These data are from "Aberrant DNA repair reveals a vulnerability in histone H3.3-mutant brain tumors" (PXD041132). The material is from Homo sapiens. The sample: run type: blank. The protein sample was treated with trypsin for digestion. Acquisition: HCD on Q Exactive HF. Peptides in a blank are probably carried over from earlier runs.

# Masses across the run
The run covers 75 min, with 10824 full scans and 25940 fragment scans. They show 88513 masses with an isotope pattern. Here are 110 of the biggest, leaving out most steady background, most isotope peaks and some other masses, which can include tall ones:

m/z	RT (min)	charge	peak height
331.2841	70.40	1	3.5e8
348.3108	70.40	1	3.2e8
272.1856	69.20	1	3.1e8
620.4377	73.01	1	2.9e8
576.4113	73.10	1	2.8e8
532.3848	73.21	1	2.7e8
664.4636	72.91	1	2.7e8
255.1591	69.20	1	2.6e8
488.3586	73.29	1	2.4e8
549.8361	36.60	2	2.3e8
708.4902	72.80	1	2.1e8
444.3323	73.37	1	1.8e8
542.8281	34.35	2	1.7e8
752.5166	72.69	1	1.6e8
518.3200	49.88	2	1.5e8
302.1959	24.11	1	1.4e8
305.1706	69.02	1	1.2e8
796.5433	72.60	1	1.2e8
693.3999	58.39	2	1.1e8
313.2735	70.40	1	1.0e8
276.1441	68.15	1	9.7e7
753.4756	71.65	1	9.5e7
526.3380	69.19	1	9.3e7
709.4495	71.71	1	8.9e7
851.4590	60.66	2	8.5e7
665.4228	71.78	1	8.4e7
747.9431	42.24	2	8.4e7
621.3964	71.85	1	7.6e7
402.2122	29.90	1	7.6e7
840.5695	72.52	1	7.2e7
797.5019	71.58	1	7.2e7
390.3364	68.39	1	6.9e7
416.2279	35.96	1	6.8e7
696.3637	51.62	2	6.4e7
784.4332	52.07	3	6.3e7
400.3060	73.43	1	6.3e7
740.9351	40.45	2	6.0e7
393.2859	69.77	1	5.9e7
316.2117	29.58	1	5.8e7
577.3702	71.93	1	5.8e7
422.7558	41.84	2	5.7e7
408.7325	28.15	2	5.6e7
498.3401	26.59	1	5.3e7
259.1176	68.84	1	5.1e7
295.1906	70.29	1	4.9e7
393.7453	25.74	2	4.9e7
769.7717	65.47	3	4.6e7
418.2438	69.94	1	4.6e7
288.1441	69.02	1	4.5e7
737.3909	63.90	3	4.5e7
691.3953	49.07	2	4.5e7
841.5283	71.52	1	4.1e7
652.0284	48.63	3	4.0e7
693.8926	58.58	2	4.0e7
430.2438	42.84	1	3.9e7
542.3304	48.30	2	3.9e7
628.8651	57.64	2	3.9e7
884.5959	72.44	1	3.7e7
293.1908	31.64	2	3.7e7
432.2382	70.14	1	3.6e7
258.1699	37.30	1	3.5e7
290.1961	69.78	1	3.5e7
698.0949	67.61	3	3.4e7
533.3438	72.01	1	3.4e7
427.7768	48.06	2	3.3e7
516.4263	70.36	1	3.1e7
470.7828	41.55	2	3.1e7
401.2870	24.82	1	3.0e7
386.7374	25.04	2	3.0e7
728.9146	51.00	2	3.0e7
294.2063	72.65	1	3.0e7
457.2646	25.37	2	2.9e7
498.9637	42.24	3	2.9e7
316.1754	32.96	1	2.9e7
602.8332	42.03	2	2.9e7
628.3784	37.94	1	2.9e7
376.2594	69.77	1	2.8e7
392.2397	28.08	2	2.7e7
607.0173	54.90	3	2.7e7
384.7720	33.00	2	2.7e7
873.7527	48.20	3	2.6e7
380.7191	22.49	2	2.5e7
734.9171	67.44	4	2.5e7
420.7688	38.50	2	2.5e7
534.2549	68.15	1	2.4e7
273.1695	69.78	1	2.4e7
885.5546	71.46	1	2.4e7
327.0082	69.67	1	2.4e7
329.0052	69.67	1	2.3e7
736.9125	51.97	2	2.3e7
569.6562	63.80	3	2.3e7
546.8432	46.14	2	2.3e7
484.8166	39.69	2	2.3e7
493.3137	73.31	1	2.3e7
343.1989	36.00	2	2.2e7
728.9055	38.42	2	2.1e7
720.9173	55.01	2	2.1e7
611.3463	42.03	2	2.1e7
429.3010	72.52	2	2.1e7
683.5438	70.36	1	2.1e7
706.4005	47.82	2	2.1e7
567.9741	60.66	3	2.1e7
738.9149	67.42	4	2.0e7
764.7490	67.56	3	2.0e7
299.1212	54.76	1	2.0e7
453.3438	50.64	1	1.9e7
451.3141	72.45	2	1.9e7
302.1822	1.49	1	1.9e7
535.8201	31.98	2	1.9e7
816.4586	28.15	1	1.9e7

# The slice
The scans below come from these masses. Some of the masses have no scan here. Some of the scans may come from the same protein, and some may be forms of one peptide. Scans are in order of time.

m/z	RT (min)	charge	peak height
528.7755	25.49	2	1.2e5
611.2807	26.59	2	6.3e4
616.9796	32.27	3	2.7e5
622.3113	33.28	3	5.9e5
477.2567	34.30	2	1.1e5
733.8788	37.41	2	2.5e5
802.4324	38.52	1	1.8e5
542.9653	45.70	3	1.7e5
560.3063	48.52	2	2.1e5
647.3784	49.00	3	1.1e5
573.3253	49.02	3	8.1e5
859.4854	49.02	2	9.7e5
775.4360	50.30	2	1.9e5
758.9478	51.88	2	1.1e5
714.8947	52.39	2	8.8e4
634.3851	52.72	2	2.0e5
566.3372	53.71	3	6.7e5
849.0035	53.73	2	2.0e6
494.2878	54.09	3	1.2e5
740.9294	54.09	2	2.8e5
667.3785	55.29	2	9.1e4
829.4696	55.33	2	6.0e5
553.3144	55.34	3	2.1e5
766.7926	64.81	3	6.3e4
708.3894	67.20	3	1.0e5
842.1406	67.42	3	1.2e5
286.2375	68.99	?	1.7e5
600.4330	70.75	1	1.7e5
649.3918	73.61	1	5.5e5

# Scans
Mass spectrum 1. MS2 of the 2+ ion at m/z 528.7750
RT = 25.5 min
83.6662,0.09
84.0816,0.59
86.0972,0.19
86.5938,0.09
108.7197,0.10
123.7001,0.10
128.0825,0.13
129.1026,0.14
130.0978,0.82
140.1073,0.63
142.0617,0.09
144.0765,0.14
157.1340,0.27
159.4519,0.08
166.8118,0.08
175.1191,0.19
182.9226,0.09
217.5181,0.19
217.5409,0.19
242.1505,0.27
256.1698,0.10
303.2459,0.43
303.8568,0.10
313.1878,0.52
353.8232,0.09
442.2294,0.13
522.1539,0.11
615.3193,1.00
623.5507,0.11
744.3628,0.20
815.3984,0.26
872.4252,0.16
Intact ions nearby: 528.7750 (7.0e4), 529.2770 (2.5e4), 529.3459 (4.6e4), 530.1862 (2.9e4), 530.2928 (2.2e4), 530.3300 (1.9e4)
Best hit: K(prop)GAEPSGGAAR (confidence 90%)
Protein: Ubiquitin-conjugating enzyme E2 C (UBE2C, O00762)
Identified fragments:
* 175.1191 = y1
* 615.3193 = y7
* 744.3628 = y8
* 815.3984 = y9
* 872.4252 = y10
* 242.1505 = b2
* 313.1878 = b3
* 442.2294 = b4
* 157.1340 = a1

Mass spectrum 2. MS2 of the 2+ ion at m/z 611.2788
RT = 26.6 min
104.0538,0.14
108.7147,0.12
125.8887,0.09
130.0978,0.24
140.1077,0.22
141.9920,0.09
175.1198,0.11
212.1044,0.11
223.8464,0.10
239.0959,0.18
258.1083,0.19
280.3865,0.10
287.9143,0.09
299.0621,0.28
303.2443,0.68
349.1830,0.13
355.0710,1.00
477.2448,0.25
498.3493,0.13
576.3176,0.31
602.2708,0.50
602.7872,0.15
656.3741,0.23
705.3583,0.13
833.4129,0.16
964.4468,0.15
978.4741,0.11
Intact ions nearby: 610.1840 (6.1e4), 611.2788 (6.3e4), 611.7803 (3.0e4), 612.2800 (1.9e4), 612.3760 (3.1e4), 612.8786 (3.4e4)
Best hit: QEMQEVQSSR (confidence 99%)
Protein: Heterogeneous nuclear ribonucleoproteins A2/B1 (HNRNPA2B1, P22626)
Identified fragments:
* 175.1198 = y1
* 349.1830 = y3
* 477.2448 = y4
* 576.3176 = y5
* 705.3583 = y6
* 833.4129 = y7
* 964.4468 = y8
* 258.1083 = b2
* 602.2708 = parent-H2O(2+)
* 104.0538 = imm M

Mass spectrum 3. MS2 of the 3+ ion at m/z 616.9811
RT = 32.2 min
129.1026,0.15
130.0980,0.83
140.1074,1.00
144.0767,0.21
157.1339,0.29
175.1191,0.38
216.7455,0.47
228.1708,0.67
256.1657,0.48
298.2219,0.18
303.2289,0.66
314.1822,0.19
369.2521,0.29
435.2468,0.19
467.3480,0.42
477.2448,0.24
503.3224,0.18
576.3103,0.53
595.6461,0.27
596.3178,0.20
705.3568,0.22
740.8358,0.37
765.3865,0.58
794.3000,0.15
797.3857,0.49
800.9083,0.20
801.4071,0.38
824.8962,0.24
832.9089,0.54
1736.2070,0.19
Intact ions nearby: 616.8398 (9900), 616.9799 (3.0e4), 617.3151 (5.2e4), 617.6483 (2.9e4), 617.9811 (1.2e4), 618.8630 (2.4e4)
Relative to scan 2, the neutral mass is about 627.38 Da heavier. Shared peaks include scan 2's y1, y4, y5 and y6.
Best hit: K(prop)ALSRQEM(ox)QEVQSSR (confidence 65%); or (prop)-KALSRQEM(ox)QEVQSSR (confidence 20%)
Protein: Heterogeneous nuclear ribonucleoproteins A2/B1 (HNRNPA2B1, P22626)
Identified fragments, taking the likeliest candidate:
* 175.1191 = y1
* 477.2448 = y4
* 576.3103 = y5
* 705.3568 = y6
* 740.8358 = y12(2+)
* 797.3857 = y13(2+)
* 832.9089 = y14(2+)
* 256.1657 = b2
* 369.2521 = b3
* 435.2468 = b7(2+)
* 765.3865 = y13-CH4SO(2+)
* 800.9083 = y14-CH4SO(2+)
* 157.1339 = a1
* 228.1708 = a2
* 595.6461 = parent-CH4SO(3+)

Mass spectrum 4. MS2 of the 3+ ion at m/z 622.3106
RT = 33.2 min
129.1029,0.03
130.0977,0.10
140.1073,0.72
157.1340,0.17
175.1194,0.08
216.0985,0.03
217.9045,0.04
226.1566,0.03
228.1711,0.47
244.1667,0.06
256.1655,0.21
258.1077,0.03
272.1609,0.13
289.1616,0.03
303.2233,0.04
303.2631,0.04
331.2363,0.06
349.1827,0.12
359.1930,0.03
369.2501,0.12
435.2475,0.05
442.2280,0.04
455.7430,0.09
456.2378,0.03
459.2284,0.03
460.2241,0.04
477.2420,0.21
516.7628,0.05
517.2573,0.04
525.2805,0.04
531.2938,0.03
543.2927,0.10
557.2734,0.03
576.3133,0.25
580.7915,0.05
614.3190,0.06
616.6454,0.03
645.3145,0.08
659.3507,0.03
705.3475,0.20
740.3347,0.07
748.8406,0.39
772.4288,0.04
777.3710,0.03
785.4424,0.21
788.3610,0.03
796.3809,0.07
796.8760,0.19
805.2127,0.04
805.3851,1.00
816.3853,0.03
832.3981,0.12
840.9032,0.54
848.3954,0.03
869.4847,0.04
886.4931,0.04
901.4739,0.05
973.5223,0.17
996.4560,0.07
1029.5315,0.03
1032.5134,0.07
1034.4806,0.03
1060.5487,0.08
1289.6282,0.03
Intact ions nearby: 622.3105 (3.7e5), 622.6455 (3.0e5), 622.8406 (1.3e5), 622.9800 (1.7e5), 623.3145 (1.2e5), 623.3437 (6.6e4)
Against scan 2, the neutral mass is about 643.37 Da heavier. The peaks in common include that scan's y1, y3, y4, y5 and y6.
Best hit: K(lac)ALSRQEM(ox)QEVQSSR (confidence 75%)
Protein: Heterogeneous nuclear ribonucleoproteins A2/B1 (HNRNPA2B1, P22626), if the peptide is right
Identified fragments:
* 175.1194 = y1
* 349.1827 = y3
* 477.2420 = y4
* 576.3133 = y5
* 705.3475 = y6
* 272.1609 = b2
* 1032.5134 = b8
* 516.7628 = b8(2+)
* 580.7915 = b9(2+)
* 1289.6282 = b10
* 645.3145 = b10(2+)
* 459.2284 = y4-H2O
* 816.3853 = y7-NH3
* 244.1667 = a2
* 616.6454 = parent-NH3(3+)

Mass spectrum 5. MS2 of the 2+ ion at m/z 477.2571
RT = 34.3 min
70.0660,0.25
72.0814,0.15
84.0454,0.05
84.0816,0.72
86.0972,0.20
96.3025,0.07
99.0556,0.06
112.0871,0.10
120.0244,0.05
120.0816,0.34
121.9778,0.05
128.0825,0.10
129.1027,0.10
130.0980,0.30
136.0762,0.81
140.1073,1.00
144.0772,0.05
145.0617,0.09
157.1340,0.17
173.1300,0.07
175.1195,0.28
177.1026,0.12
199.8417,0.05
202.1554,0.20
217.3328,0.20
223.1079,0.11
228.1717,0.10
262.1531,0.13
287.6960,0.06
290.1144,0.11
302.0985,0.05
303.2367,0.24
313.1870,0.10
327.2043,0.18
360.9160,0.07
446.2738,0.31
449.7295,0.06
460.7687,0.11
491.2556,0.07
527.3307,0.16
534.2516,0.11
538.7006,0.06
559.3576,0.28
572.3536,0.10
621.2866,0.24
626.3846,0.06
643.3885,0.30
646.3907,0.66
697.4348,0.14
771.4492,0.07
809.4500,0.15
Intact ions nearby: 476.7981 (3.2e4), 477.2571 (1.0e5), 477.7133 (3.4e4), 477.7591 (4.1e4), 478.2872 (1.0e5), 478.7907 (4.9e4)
Best hit: GSYSIK(prop)SR (confidence 90%)
Protein: Rho GDP-dissociation inhibitor 1 (ARHGDIA, P52565)
Identified fragments:
* 175.1195 = y1
* 262.1531 = y2
* 446.2738 = y3
* 559.3576 = y4
* 646.3907 = y5
* 809.4500 = y6
* 145.0617 = b2
* 290.1144 = b3-H2O
* 86.0972 = imm L/I
* 112.0871 = imm R-NH3
* 136.0762 = imm Y

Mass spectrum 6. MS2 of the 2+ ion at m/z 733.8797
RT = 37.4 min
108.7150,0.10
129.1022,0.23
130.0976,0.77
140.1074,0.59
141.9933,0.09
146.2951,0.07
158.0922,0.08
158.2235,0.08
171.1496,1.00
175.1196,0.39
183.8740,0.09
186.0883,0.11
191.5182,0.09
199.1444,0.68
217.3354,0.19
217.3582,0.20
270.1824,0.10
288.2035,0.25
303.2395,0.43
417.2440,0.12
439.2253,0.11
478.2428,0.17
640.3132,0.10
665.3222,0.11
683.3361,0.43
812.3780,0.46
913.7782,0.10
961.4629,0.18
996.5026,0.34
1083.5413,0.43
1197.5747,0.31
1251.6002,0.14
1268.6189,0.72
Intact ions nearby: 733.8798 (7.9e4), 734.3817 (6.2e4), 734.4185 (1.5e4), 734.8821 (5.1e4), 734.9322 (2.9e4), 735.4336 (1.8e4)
Best hit: VVANSK(lac)ESYELR (confidence 75%)
Protein: Large ribosomal subunit protein eL22 (RPL22, P35268), if the peptide is right
Identified fragments:
* 175.1196 = y1
* 288.2035 = y2
* 417.2440 = y3
* 996.5026 = y7
* 1083.5413 = y8
* 1197.5747 = y9
* 1268.6189 = y10
* 199.1444 = b2
* 270.1824 = b3
* 158.0922 = y1-NH3
* 1251.6002 = y10-NH3
* 171.1496 = a2
* 186.0883 = internal AN

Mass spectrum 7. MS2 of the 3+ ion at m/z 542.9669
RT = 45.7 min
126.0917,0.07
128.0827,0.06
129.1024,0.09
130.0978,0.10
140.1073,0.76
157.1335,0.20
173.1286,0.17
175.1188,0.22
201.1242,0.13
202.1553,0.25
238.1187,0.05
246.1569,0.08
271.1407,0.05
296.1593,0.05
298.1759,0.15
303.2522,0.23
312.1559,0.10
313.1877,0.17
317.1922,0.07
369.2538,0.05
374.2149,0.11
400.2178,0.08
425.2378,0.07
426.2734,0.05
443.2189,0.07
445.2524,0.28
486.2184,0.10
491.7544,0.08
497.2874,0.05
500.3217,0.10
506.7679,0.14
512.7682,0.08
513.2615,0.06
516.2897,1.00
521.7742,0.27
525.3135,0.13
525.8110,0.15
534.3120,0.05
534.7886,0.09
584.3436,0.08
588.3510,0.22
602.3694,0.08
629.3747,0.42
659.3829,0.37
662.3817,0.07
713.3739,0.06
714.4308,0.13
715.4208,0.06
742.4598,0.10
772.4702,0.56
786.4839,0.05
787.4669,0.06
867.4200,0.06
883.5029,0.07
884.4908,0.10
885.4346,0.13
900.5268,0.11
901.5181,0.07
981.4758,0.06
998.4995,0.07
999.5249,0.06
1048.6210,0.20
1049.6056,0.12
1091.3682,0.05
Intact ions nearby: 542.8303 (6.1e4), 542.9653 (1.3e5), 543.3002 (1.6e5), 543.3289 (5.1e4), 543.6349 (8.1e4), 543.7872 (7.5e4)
Best hit: NTK(prop)K(prop)EGDLIAAQAR (confidence 70%)
Protein: Prelamin-A/C (LMNA, P02545), if the peptide is right
Identified fragments:
* 175.1188 = y1
* 246.1569 = y2
* 374.2149 = y3
* 445.2524 = y4
* 516.2897 = y5
* 629.3747 = y6
* 742.4598 = y7
* 400.2178 = b3
* 584.3436 = b4
* 713.3739 = b5
* 885.4346 = b7
* 443.2189 = b7(2+)
* 867.4200 = b7-H2O
* 981.4758 = b8-NH3
* 271.1407 = internal AAQ
* 486.2184 = internal K(prop)EGD

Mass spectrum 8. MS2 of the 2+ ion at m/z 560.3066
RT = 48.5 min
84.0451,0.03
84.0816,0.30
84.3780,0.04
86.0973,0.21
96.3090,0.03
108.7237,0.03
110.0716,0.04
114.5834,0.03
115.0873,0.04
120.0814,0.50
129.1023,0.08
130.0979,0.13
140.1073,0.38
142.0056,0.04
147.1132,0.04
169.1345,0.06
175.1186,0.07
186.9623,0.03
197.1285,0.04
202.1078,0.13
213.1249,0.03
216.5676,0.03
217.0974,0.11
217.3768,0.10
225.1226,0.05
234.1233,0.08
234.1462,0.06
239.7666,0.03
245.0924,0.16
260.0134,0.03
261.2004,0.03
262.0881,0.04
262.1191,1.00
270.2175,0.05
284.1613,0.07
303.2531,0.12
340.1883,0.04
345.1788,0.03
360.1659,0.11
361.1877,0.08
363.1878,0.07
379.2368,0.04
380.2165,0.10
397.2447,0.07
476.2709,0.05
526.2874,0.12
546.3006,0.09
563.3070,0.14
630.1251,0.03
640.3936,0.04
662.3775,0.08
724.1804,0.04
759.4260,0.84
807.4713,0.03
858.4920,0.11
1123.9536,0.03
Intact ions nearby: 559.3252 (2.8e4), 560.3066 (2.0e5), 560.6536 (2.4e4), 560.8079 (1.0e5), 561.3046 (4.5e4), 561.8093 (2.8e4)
Best hit: FNVPVSLESK (confidence 99%)
Protein: SAP domain-containing ribonucleoprotein (SARNP, P82979)
Identified fragments:
* 147.1132 = y1
* 234.1462 = y2
* 363.1878 = y3
* 476.2709 = y4
* 563.3070 = y5
* 662.3775 = y6
* 759.4260 = y7
* 380.2165 = y7(2+)
* 858.4920 = y8
* 262.1191 = b2
* 361.1877 = b3
* 129.1023 = y1-H2O
* 345.1788 = y3-H2O
* 245.0924 = b2-NH3
* 234.1233 = a2
* 169.1345 = internal VP-CO
* 197.1285 = internal VP
* 284.1613 = internal PVS
* 397.2447 = internal PVSL
* 526.2874 = internal PVSLE
* 84.0451 = imm E-H2O
* 84.0816 = imm K-NH3
* 86.0973 = imm L/I
* 120.0814 = imm F

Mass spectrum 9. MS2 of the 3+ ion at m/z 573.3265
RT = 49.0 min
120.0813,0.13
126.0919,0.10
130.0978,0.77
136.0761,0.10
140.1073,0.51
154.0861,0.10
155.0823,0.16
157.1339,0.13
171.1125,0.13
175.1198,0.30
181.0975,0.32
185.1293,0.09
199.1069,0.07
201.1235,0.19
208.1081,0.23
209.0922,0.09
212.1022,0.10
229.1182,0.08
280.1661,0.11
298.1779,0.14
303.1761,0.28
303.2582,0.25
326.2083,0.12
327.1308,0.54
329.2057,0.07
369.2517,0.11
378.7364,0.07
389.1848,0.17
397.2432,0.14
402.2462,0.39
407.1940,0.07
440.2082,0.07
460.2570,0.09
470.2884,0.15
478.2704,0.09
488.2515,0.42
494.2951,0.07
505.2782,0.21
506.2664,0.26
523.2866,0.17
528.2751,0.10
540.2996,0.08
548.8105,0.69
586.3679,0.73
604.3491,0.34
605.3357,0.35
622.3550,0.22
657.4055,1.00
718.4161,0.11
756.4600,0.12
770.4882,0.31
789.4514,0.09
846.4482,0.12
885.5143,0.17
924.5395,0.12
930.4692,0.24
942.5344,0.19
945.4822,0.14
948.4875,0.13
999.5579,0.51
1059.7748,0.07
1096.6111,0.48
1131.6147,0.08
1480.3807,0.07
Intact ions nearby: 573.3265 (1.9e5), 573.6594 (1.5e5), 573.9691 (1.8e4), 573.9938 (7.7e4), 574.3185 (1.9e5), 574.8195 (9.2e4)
Best hit: QPPTVVPGGDLAK(prop)VQR (confidence 90%)
Protein: Tubulin alpha-1A chain (TUBA1A, Q71U36) (or a close relative)
Identified fragments:
* 175.1198 = y1
* 303.1761 = y2
* 402.2462 = y3
* 586.3679 = y4
* 657.4055 = y5
* 329.2057 = y5(2+)
* 770.4882 = y6
* 885.5143 = y7
* 942.5344 = y8
* 999.5579 = y9
* 1096.6111 = y10
* 548.8105 = y10(2+)
* 523.2866 = b5
* 622.3550 = b6
* 948.4875 = b10
* 540.2996 = y10-NH3(2+)
* 208.1081 = b2-H2O
* 209.0922 = b2-NH3
* 407.1940 = b4-NH3
* 505.2782 = b5-H2O
* 506.2664 = b5-NH3
* 604.3491 = b6-H2O
* 605.3357 = b6-NH3
* 930.4692 = b10-H2O
* 155.0823 = internal PG
* 157.1339 = internal LA-CO
* 171.1125 = internal PT-CO
* 181.0975 = internal PT-H2O
* 185.1293 = internal LA
* 199.1069 = internal PT
* 201.1235 = internal TV
* 212.1022 = internal PGG
* 229.1182 = internal DL
* 280.1661 = internal PTV-H2O
* 298.1779 = internal PTV
* 327.1308 = internal PGGD
* 369.2517 = internal LAK(prop)
* 397.2432 = internal PTVV
* 494.2951 = internal PPTVV

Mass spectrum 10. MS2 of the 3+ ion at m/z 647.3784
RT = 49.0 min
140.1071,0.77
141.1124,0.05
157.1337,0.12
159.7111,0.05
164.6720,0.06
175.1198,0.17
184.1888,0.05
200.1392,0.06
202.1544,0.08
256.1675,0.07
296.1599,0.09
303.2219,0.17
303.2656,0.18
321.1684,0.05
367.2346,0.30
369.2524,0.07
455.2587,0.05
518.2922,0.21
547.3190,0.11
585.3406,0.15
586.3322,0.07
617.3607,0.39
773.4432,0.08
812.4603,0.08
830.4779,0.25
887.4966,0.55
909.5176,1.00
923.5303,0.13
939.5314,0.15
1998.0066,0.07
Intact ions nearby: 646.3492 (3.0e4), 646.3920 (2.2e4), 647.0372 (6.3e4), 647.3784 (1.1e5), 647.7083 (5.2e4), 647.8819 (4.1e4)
Best hit: IKVNGK(prop)AGNLGGGVVTIER as its M+2 isotope (confidence 30%); or IK(prop)VNGKAGNLGGGVVTIER as its M+2 isotope (confidence 5%)
Protein: Large ribosomal subunit protein eL22 (RPL22, P35268), if the peptide is right
Identified fragments, taking the likeliest candidate:
* 175.1198 = y1
* 518.2922 = y4
* 617.3607 = y5
* 773.4432 = y7
* 830.4779 = y8
* 887.4966 = y9
* 586.3322 = y12(2+)
* 812.4603 = y8-H2O
* 256.1675 = internal GVV
* 455.2587 = internal VNGK(prop)

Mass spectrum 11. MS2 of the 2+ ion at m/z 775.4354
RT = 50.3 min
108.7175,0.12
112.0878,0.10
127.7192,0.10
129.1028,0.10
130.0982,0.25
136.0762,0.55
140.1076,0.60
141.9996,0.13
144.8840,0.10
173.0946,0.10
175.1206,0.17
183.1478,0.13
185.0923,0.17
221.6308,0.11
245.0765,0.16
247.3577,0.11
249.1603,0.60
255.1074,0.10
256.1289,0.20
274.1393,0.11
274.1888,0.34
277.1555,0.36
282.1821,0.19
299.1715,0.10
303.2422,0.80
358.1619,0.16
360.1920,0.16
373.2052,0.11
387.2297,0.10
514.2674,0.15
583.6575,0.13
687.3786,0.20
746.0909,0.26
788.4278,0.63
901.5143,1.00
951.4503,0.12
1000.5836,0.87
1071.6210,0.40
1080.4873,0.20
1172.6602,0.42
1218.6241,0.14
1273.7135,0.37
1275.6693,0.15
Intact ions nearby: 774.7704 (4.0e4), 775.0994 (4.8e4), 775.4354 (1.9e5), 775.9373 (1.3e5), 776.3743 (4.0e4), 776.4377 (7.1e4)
Best hit: YLTTAVITNK(prop)DVR (confidence 90%)
Protein: Eukaryotic translation initiation factor 3 subunit E (EIF3E, P60228)
Identified fragments:
* 175.1206 = y1
* 274.1888 = y2
* 687.3786 = y5
* 788.4278 = y6
* 901.5143 = y7
* 1000.5836 = y8
* 1071.6210 = y9
* 1172.6602 = y10
* 1273.7135 = y11
* 277.1555 = b2
* 360.1920 = b3-H2O
* 249.1603 = a2
* 173.0946 = internal TA
* 256.1289 = internal TTA-H2O
* 274.1393 = internal TTA
* 299.1715 = internal NK(prop)
* 112.0878 = imm R-NH3
* 136.0762 = imm Y

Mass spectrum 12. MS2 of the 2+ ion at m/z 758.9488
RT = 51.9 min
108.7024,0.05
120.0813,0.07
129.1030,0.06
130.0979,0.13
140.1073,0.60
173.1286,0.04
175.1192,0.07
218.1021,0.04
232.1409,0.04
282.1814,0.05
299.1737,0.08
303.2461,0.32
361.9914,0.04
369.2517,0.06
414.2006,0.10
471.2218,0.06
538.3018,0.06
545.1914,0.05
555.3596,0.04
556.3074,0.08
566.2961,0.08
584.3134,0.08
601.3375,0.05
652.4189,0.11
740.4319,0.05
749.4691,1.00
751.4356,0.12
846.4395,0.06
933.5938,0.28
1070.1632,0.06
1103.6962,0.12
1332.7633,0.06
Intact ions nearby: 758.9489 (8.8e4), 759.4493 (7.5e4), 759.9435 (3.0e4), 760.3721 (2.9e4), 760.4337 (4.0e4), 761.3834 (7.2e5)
Best hit: K(prop)GGDGIK(prop)PPPIIGR (confidence 70%); or (prop)-KGGDGIK(prop)PPPIIGR (confidence 20%)
Protein: Obg-like ATPase 1 (OLA1, Q9NTK5)
Identified fragments, taking the likeliest candidate:
* 175.1192 = y1
* 232.1409 = y2
* 555.3596 = y5
* 652.4189 = y6
* 749.4691 = y7
* 933.5938 = y8
* 1103.6962 = y10
* 1332.7633 = y13
* 299.1737 = b3
* 414.2006 = b4
* 471.2218 = b5
* 584.3134 = b6
* 566.2961 = b6-H2O
* 556.3074 = a6
* 282.1814 = internal K(prop)P

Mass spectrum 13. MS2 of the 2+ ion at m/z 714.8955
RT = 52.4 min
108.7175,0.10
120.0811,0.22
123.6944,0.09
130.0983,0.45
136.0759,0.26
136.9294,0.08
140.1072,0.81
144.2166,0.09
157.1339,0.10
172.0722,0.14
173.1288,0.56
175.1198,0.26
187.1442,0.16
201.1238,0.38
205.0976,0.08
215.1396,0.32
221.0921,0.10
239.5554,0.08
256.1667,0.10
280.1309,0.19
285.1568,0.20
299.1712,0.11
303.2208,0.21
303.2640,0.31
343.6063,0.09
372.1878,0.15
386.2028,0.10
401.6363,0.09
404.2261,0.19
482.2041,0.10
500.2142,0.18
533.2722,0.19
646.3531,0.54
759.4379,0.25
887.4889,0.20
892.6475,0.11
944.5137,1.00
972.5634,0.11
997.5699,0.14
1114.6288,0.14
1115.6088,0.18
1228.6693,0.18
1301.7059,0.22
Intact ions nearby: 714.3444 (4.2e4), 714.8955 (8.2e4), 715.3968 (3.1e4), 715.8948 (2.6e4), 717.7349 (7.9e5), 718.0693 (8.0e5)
Best hit: SINGLGQILETQR (confidence 99%)
Protein: Zinc-regulated GTPase metalloprotein activator 1E (ZNG1E, Q5RIA9) (or a close relative)
Identified fragments:
* 175.1198 = y1
* 404.2261 = y3
* 533.2722 = y4
* 646.3531 = y5
* 759.4379 = y6
* 887.4889 = y7
* 944.5137 = y8
* 1114.6288 = y10
* 1228.6693 = y11
* 201.1238 = b2
* 372.1878 = b4
* 173.1288 = a2
* 172.0722 = internal NG
* 285.1568 = internal ING
* 299.1712 = internal LGQ

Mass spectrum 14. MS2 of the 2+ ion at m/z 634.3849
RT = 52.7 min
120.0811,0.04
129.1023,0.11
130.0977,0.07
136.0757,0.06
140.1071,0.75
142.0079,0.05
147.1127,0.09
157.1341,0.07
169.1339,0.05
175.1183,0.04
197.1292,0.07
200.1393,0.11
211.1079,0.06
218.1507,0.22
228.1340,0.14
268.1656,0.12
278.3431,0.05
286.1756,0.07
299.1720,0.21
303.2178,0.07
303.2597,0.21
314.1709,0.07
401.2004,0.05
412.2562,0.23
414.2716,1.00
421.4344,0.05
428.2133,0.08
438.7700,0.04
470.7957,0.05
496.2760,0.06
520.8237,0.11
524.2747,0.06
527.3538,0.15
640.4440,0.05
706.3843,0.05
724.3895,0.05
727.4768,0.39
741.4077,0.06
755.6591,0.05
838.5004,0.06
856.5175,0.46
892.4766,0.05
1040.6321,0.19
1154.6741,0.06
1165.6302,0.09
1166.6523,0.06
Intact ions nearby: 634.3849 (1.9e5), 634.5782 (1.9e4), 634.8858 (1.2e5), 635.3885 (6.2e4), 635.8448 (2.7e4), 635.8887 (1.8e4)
Best hit: INK(prop)ESLLPVAK (confidence 90%)
Protein: UTP--glucose-1-phosphate uridylyltransferase (UGP2, Q16851)
Identified fragments:
* 147.1127 = y1
* 218.1507 = y2
* 414.2716 = y4
* 527.3538 = y5
* 640.4440 = y6
* 727.4768 = y7
* 856.5175 = y8
* 1040.6321 = y9
* 520.8237 = y9(2+)
* 1154.6741 = y10
* 228.1340 = b2
* 412.2562 = b3
* 741.4077 = b6
* 129.1023 = y1-H2O
* 838.5004 = y8-H2O
* 211.1079 = b2-NH3
* 524.2747 = b4-NH3
* 724.3895 = b6-NH3
* 200.1393 = a2
* 169.1339 = internal PV-CO
* 197.1292 = internal PV
* 268.1656 = internal PVA
* 286.1756 = internal K(prop)E-CO
* 299.1720 = internal NK(prop)
* 314.1709 = internal K(prop)E
* 401.2004 = internal K(prop)ES
* 428.2133 = internal NK(prop)E

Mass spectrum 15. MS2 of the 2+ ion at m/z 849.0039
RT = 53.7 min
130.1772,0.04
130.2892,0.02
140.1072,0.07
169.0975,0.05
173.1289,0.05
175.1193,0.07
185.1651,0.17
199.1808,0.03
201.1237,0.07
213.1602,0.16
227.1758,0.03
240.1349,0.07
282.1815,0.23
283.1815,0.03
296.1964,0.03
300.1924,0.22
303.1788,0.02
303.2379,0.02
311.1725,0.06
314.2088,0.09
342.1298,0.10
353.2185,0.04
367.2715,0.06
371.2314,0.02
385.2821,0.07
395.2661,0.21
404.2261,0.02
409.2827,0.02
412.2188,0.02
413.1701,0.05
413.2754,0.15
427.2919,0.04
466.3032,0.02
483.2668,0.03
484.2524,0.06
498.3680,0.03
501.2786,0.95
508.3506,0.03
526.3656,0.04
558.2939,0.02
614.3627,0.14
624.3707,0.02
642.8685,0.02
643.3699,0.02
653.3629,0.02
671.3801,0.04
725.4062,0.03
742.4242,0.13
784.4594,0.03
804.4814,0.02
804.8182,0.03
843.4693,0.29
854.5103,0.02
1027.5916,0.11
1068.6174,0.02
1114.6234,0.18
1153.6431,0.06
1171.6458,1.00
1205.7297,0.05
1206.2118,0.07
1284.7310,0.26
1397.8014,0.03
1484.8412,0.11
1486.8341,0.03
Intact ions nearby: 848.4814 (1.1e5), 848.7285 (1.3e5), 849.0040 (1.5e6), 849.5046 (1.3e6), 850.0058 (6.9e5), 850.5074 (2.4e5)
Best hit: LVSLIGSK(prop)TQIPTQR (confidence 90%)
Protein: Proteasome subunit alpha type-1 (PSMA1, P25786)
Identified fragments:
* 175.1193 = y1
* 303.1788 = y2
* 404.2261 = y3
* 501.2786 = y4
* 614.3627 = y5
* 742.4242 = y6
* 843.4693 = y7
* 1027.5916 = y8
* 1114.6234 = y9
* 1171.6458 = y10
* 1284.7310 = y11
* 642.8685 = y11(2+)
* 1397.8014 = y12
* 1484.8412 = y13
* 213.1602 = b2
* 300.1924 = b3
* 413.2754 = b4
* 526.3656 = b5
* 483.2668 = y4-H2O
* 484.2524 = y4-NH3
* 1153.6431 = y10-H2O
* 282.1815 = b3-H2O
* 395.2661 = b4-H2O
* 508.3506 = b5-H2O
* 185.1651 = a2
* 385.2821 = a4
* 498.3680 = a5
* 173.1289 = internal SL-CO
* 199.1808 = internal LI-CO
* 201.1237 = internal SL
* 227.1758 = internal LI
* 296.1964 = internal SLI-H2O
* 314.2088 = internal SLI
* 371.2314 = internal SLIG
* 643.3699 = y11(2+) M+1

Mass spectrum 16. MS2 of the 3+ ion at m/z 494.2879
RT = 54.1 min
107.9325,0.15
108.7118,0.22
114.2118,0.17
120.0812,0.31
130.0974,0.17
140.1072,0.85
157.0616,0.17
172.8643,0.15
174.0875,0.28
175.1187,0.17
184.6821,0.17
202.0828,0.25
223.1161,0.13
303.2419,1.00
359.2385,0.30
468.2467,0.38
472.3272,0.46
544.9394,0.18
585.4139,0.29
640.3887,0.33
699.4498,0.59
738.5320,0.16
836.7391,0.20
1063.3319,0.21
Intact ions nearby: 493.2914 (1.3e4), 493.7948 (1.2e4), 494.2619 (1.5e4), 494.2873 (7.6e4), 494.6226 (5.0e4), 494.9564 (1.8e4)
Best hit: NSPGEK(prop)INLLK(prop)R (confidence 85%)
Protein: Interferon-inducible double-stranded RNA-dependent protein kinase activator A (PRKRA, O75569)
Identified fragments:
* 175.1187 = y1
* 359.2385 = y2
* 472.3272 = y3
* 585.4139 = y4
* 699.4498 = y5
* 640.3887 = y10(2+)
* 202.0828 = b2
* 174.0875 = a2
* 468.2467 = internal PGEK(prop)

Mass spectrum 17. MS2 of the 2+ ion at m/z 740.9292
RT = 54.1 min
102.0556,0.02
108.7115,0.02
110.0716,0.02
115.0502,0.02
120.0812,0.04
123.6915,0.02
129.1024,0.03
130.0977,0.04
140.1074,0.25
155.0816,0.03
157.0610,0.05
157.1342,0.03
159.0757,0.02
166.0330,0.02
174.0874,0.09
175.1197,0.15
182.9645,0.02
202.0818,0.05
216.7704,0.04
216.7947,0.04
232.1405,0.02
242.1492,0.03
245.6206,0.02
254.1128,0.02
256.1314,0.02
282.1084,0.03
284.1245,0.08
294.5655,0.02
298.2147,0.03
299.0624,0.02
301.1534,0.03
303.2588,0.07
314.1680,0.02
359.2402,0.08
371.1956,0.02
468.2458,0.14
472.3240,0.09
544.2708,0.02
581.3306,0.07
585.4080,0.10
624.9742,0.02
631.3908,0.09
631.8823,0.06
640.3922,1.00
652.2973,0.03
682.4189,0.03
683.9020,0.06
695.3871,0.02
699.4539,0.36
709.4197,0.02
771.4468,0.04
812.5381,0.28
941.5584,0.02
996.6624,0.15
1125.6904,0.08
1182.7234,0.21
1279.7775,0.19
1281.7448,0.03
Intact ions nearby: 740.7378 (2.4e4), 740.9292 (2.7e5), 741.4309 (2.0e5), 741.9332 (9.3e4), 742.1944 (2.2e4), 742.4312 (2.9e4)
Same neutral mass as scan 16, at another charge and at about the same time. Shared peaks include scan 16's b2, y1, y2, y3, y4, y5 and y10(2+).
Best hit: NSPGEK(prop)INLLK(prop)R (confidence 90%)
Protein: Interferon-inducible double-stranded RNA-dependent protein kinase activator A (PRKRA, O75569)
Identified fragments:
* 175.1197 = y1
* 359.2402 = y2
* 472.3240 = y3
* 585.4080 = y4
* 699.4539 = y5
* 812.5381 = y6
* 996.6624 = y7
* 1125.6904 = y8
* 1182.7234 = y9
* 1279.7775 = y10
* 640.3922 = y10(2+)
* 683.9020 = y11(2+)
* 202.0818 = b2
* 682.4189 = y5-NH3
* 631.3908 = y10-H2O(2+)
* 631.8823 = y10-NH3(2+)
* 282.1084 = b3-NH3
* 652.2973 = b6-NH3
* 174.0874 = a2
* 155.0816 = internal PG
* 284.1245 = internal PGE
* 298.2147 = internal K(prop)I
* 371.1956 = internal GEK(prop)
* 468.2458 = internal PGEK(prop)
* 581.3306 = internal PGEK(prop)I
* 102.0556 = imm E

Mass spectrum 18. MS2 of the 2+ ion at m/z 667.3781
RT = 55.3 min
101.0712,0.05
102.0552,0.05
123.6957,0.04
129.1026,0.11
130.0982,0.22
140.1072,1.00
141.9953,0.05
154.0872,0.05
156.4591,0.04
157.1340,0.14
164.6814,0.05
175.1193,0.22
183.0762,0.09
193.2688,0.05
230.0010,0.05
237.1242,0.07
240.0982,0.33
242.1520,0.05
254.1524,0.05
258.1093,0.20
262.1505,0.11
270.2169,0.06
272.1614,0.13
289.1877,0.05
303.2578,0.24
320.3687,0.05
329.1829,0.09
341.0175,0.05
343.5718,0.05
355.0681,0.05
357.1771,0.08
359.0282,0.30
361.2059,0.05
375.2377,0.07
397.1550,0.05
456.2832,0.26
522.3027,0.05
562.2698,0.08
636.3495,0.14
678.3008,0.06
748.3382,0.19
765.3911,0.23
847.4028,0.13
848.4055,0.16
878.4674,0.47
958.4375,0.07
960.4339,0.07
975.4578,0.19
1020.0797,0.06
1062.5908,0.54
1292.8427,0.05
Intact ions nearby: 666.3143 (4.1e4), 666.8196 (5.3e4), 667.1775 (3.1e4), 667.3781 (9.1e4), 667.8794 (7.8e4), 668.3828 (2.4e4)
Best hit: SK(prop)K(prop)LENFLSR (confidence 90%)
Protein: Ribosomal RNA processing protein 36 homolog (RRP36, Q96EU6)
Identified fragments:
* 175.1193 = y1
* 262.1505 = y2
* 375.2377 = y3
* 522.3027 = y4
* 636.3495 = y5
* 765.3911 = y6
* 878.4674 = y7
* 1062.5908 = y8
* 272.1614 = b2
* 456.2832 = b3
* 254.1524 = b2-H2O
* 357.1771 = internal LEN
* 102.0552 = imm E

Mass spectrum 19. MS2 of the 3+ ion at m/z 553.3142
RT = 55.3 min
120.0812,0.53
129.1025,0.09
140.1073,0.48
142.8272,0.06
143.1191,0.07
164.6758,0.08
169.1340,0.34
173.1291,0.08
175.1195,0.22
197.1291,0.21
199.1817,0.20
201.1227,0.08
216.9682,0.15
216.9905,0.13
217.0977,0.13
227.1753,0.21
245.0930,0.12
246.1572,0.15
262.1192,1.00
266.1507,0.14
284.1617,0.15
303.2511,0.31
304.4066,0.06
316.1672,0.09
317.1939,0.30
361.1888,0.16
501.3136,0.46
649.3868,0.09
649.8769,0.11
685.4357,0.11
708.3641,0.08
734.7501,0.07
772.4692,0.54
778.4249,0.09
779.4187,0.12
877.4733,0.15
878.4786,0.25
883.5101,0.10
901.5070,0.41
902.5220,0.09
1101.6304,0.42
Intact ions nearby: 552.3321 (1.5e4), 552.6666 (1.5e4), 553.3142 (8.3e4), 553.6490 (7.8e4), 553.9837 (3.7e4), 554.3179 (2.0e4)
Compared with scan 8, the neutral mass is about 538.32 Da heavier. Recurring here: that scan's b2 and b3. Moved by the same mass, divided by the ion's charge: scan 8's y1 to 685.4357 (y5 here), y2 to 772.4692 (y6 here), y3 to 901.5070 (y7 here), y5 to 1101.6304 (y9 here), y7(2+) to 649.3868 (y11(2+) here).
Best hit: FNVPVSLESK(prop)K(prop)AAR (confidence 90%)
Protein: SAP domain-containing ribonucleoprotein (SARNP, P82979)
Identified fragments:
* 175.1195 = y1
* 246.1572 = y2
* 317.1939 = y3
* 501.3136 = y4
* 685.4357 = y5
* 772.4692 = y6
* 901.5070 = y7
* 1101.6304 = y9
* 649.3868 = y11(2+)
* 262.1192 = b2
* 361.1888 = b3
* 883.5101 = y7-H2O
* 245.0930 = b2-NH3
* 169.1340 = internal VP-CO
* 173.1291 = internal SL-CO
* 197.1291 = internal VP
* 201.1227 = internal SL
* 266.1507 = internal PVS-H2O
* 284.1617 = internal PVS
* 120.0812 = imm F

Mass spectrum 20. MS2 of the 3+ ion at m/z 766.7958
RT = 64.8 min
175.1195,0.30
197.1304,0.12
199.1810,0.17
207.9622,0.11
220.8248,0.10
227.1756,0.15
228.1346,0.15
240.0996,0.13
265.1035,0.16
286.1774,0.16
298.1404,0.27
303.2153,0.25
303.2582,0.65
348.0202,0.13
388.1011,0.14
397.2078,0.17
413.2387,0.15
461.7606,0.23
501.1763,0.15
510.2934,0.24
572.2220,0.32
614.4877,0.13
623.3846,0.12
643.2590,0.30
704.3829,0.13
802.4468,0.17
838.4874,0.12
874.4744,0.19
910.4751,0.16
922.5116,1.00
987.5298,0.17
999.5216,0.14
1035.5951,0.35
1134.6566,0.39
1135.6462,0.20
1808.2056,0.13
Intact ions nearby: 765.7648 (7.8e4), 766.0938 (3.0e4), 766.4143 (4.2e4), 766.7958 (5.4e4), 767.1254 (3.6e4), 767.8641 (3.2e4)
Best hit: IPAEVLILNSIVLPHK(prop)ELSR as its M+1 isotope (confidence 35%)
Protein: Mannose-1-phosphate guanylyltransferase regulatory subunit alpha (GMPPA, Q96IJ6), if the peptide is right
Identified fragments:
* 175.1195 = y1
* 413.2387 = y6(2+)
* 922.5116 = y7
* 461.7606 = y7(2+)
* 1035.5951 = y8
* 1134.6566 = y9
* 510.2934 = b5
* 623.3846 = b6
* 298.1404 = internal PAE
* 397.2078 = internal PAEV

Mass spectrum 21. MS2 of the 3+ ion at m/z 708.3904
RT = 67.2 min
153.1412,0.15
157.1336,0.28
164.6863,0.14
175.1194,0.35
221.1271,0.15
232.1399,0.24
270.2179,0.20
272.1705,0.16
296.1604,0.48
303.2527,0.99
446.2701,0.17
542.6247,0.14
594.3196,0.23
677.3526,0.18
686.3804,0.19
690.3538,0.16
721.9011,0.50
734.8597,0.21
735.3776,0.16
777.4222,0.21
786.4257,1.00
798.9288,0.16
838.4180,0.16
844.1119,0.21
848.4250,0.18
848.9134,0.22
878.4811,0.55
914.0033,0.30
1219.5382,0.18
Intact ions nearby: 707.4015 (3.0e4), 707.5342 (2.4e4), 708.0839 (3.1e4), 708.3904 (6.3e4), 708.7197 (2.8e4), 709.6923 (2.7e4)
Best hit: TGHIAAGTSTNGIK(prop)FKIHGR as its M+1 isotope (confidence 25%); or TGHIAAGTSTNGIKFK(prop)IHGR as its M+1 isotope (confidence 15%)
Protein: N(4)-(beta-N-acetylglucosaminyl)-L-asparaginase (AGA, P20933), if the peptide is right
Identified fragments, taking the likeliest candidate:
* 175.1194 = y1
* 232.1399 = y2
* 786.4257 = y14(2+)
* 914.0033 = y17(2+)
* 777.4222 = y14-H2O(2+)

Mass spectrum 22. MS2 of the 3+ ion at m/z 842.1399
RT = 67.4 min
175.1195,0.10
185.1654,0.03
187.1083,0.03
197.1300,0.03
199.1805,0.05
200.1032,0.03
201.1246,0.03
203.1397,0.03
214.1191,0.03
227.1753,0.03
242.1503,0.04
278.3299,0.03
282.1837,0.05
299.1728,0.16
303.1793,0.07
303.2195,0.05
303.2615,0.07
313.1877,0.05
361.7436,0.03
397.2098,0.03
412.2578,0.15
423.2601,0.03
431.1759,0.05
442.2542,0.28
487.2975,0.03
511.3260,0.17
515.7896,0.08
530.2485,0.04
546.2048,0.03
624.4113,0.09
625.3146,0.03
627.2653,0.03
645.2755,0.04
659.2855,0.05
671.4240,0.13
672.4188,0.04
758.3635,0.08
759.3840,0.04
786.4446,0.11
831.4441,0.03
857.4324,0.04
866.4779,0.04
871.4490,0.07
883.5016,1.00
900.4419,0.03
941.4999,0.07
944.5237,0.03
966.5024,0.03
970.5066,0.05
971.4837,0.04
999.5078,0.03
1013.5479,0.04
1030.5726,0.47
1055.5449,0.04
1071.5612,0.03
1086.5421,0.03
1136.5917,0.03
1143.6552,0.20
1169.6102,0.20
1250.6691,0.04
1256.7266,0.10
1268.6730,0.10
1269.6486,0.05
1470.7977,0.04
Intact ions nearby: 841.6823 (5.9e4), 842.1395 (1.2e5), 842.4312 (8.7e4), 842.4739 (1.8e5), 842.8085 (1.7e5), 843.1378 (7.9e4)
Best hit: VAQLVIDSDLDVLLFPDK(prop)K(prop)QR (confidence 90%)
Protein: Gasdermin-D (GSDMD, P57764)
Identified fragments:
* 175.1195 = y1
* 303.1793 = y2
* 487.2975 = y3
* 671.4240 = y4
* 786.4446 = y5
* 883.5016 = y6
* 442.2542 = y6(2+)
* 1030.5726 = y7
* 515.7896 = y7(2+)
* 1143.6552 = y8
* 299.1728 = b3
* 412.2578 = b4
* 511.3260 = b5
* 624.4113 = b6
* 941.4999 = b9
* 1169.6102 = b11
* 1268.6730 = b12
* 866.4779 = y6-NH3
* 1013.5479 = y7-NH3
* 1250.6691 = b12-H2O
* 199.1805 = internal LL-CO
* 200.1032 = internal AQ
* 227.1753 = internal LL
* 242.1503 = internal QL
* 313.1877 = internal K(prop)Q
* 397.2098 = internal PDK(prop)
* 431.1759 = internal IDSD

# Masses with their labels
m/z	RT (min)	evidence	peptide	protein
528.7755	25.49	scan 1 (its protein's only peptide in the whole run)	K(prop)GAEPSGGAAR	UBE2C (rests on one peptide)
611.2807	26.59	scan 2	QEMQEVQSSR	HNRNPA2B1
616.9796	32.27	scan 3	K(prop)ALSRQEM(ox)QEVQSSR (site uncertain)	HNRNPA2B1
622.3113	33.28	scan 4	K(lac)ALSRQEM(ox)QEVQSSR (uncertain)	HNRNPA2B1, if the peptide is right
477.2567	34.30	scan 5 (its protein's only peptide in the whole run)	GSYSIK(prop)SR	ARHGDIA (rests on one peptide)
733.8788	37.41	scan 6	VVANSK(lac)ESYELR (uncertain)	RPL22, if the peptide is right
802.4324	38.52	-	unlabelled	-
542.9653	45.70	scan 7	NTK(prop)K(prop)EGDLIAAQAR (uncertain)	LMNA, if the peptide is right
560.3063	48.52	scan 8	FNVPVSLESK	SARNP
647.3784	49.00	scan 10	IKVNGK(prop)AGNLGGGVVTIER as its M+2 isotope (only a guess)	RPL22, if the peptide is right
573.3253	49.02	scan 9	QPPTVVPGGDLAK(prop)VQR	TUBA1A (or a close relative)
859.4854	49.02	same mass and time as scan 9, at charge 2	QPPTVVPGGDLAK(prop)VQR	TUBA1A (or a close relative)
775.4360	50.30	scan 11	YLTTAVITNK(prop)DVR	EIF3E
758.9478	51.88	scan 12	K(prop)GGDGIK(prop)PPPIIGR (site uncertain)	OLA1
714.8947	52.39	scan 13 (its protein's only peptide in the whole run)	SINGLGQILETQR	ZNG1E (or a close relative) (rests on one peptide)
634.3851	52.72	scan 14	INK(prop)ESLLPVAK	UGP2
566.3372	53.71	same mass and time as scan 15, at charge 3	LVSLIGSK(prop)TQIPTQR	PSMA1
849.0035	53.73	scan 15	LVSLIGSK(prop)TQIPTQR	PSMA1
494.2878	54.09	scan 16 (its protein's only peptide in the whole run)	NSPGEK(prop)INLLK(prop)R	PRKRA (rests on one peptide)
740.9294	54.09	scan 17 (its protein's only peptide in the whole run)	NSPGEK(prop)INLLK(prop)R	PRKRA (rests on one peptide)
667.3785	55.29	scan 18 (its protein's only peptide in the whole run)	SK(prop)K(prop)LENFLSR	RRP36 (rests on one peptide)
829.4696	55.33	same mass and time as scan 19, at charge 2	FNVPVSLESK(prop)K(prop)AAR	SARNP
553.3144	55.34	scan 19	FNVPVSLESK(prop)K(prop)AAR	SARNP
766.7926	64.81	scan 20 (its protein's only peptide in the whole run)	IPAEVLILNSIVLPHK(prop)ELSR as its M+1 isotope (only a guess)	GMPPA, if the peptide is right (rests on one peptide)
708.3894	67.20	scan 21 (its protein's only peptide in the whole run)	TGHIAAGTSTNGIK(prop)FKIHGR as its M+1 isotope (only a guess)	AGA, if the peptide is right (rests on one peptide)
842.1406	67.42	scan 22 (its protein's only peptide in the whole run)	VAQLVIDSDLDVLLFPDK(prop)K(prop)QR	GSDMD (rests on one peptide)
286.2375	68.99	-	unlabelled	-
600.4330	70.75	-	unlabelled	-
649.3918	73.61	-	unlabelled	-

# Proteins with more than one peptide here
- Scans 2 and 3: 2 peptides of Heterogeneous nuclear ribonucleoproteins A2/B1 (HNRNPA2B1, P22626). These scans cover residues 186-200 of its 353 residues. Scan 4 may belong here too.
- Scans 8 and 19: 2 peptides of SAP domain-containing ribonucleoprotein (SARNP, P82979). These scans cover residues 110-123 of its 210 residues.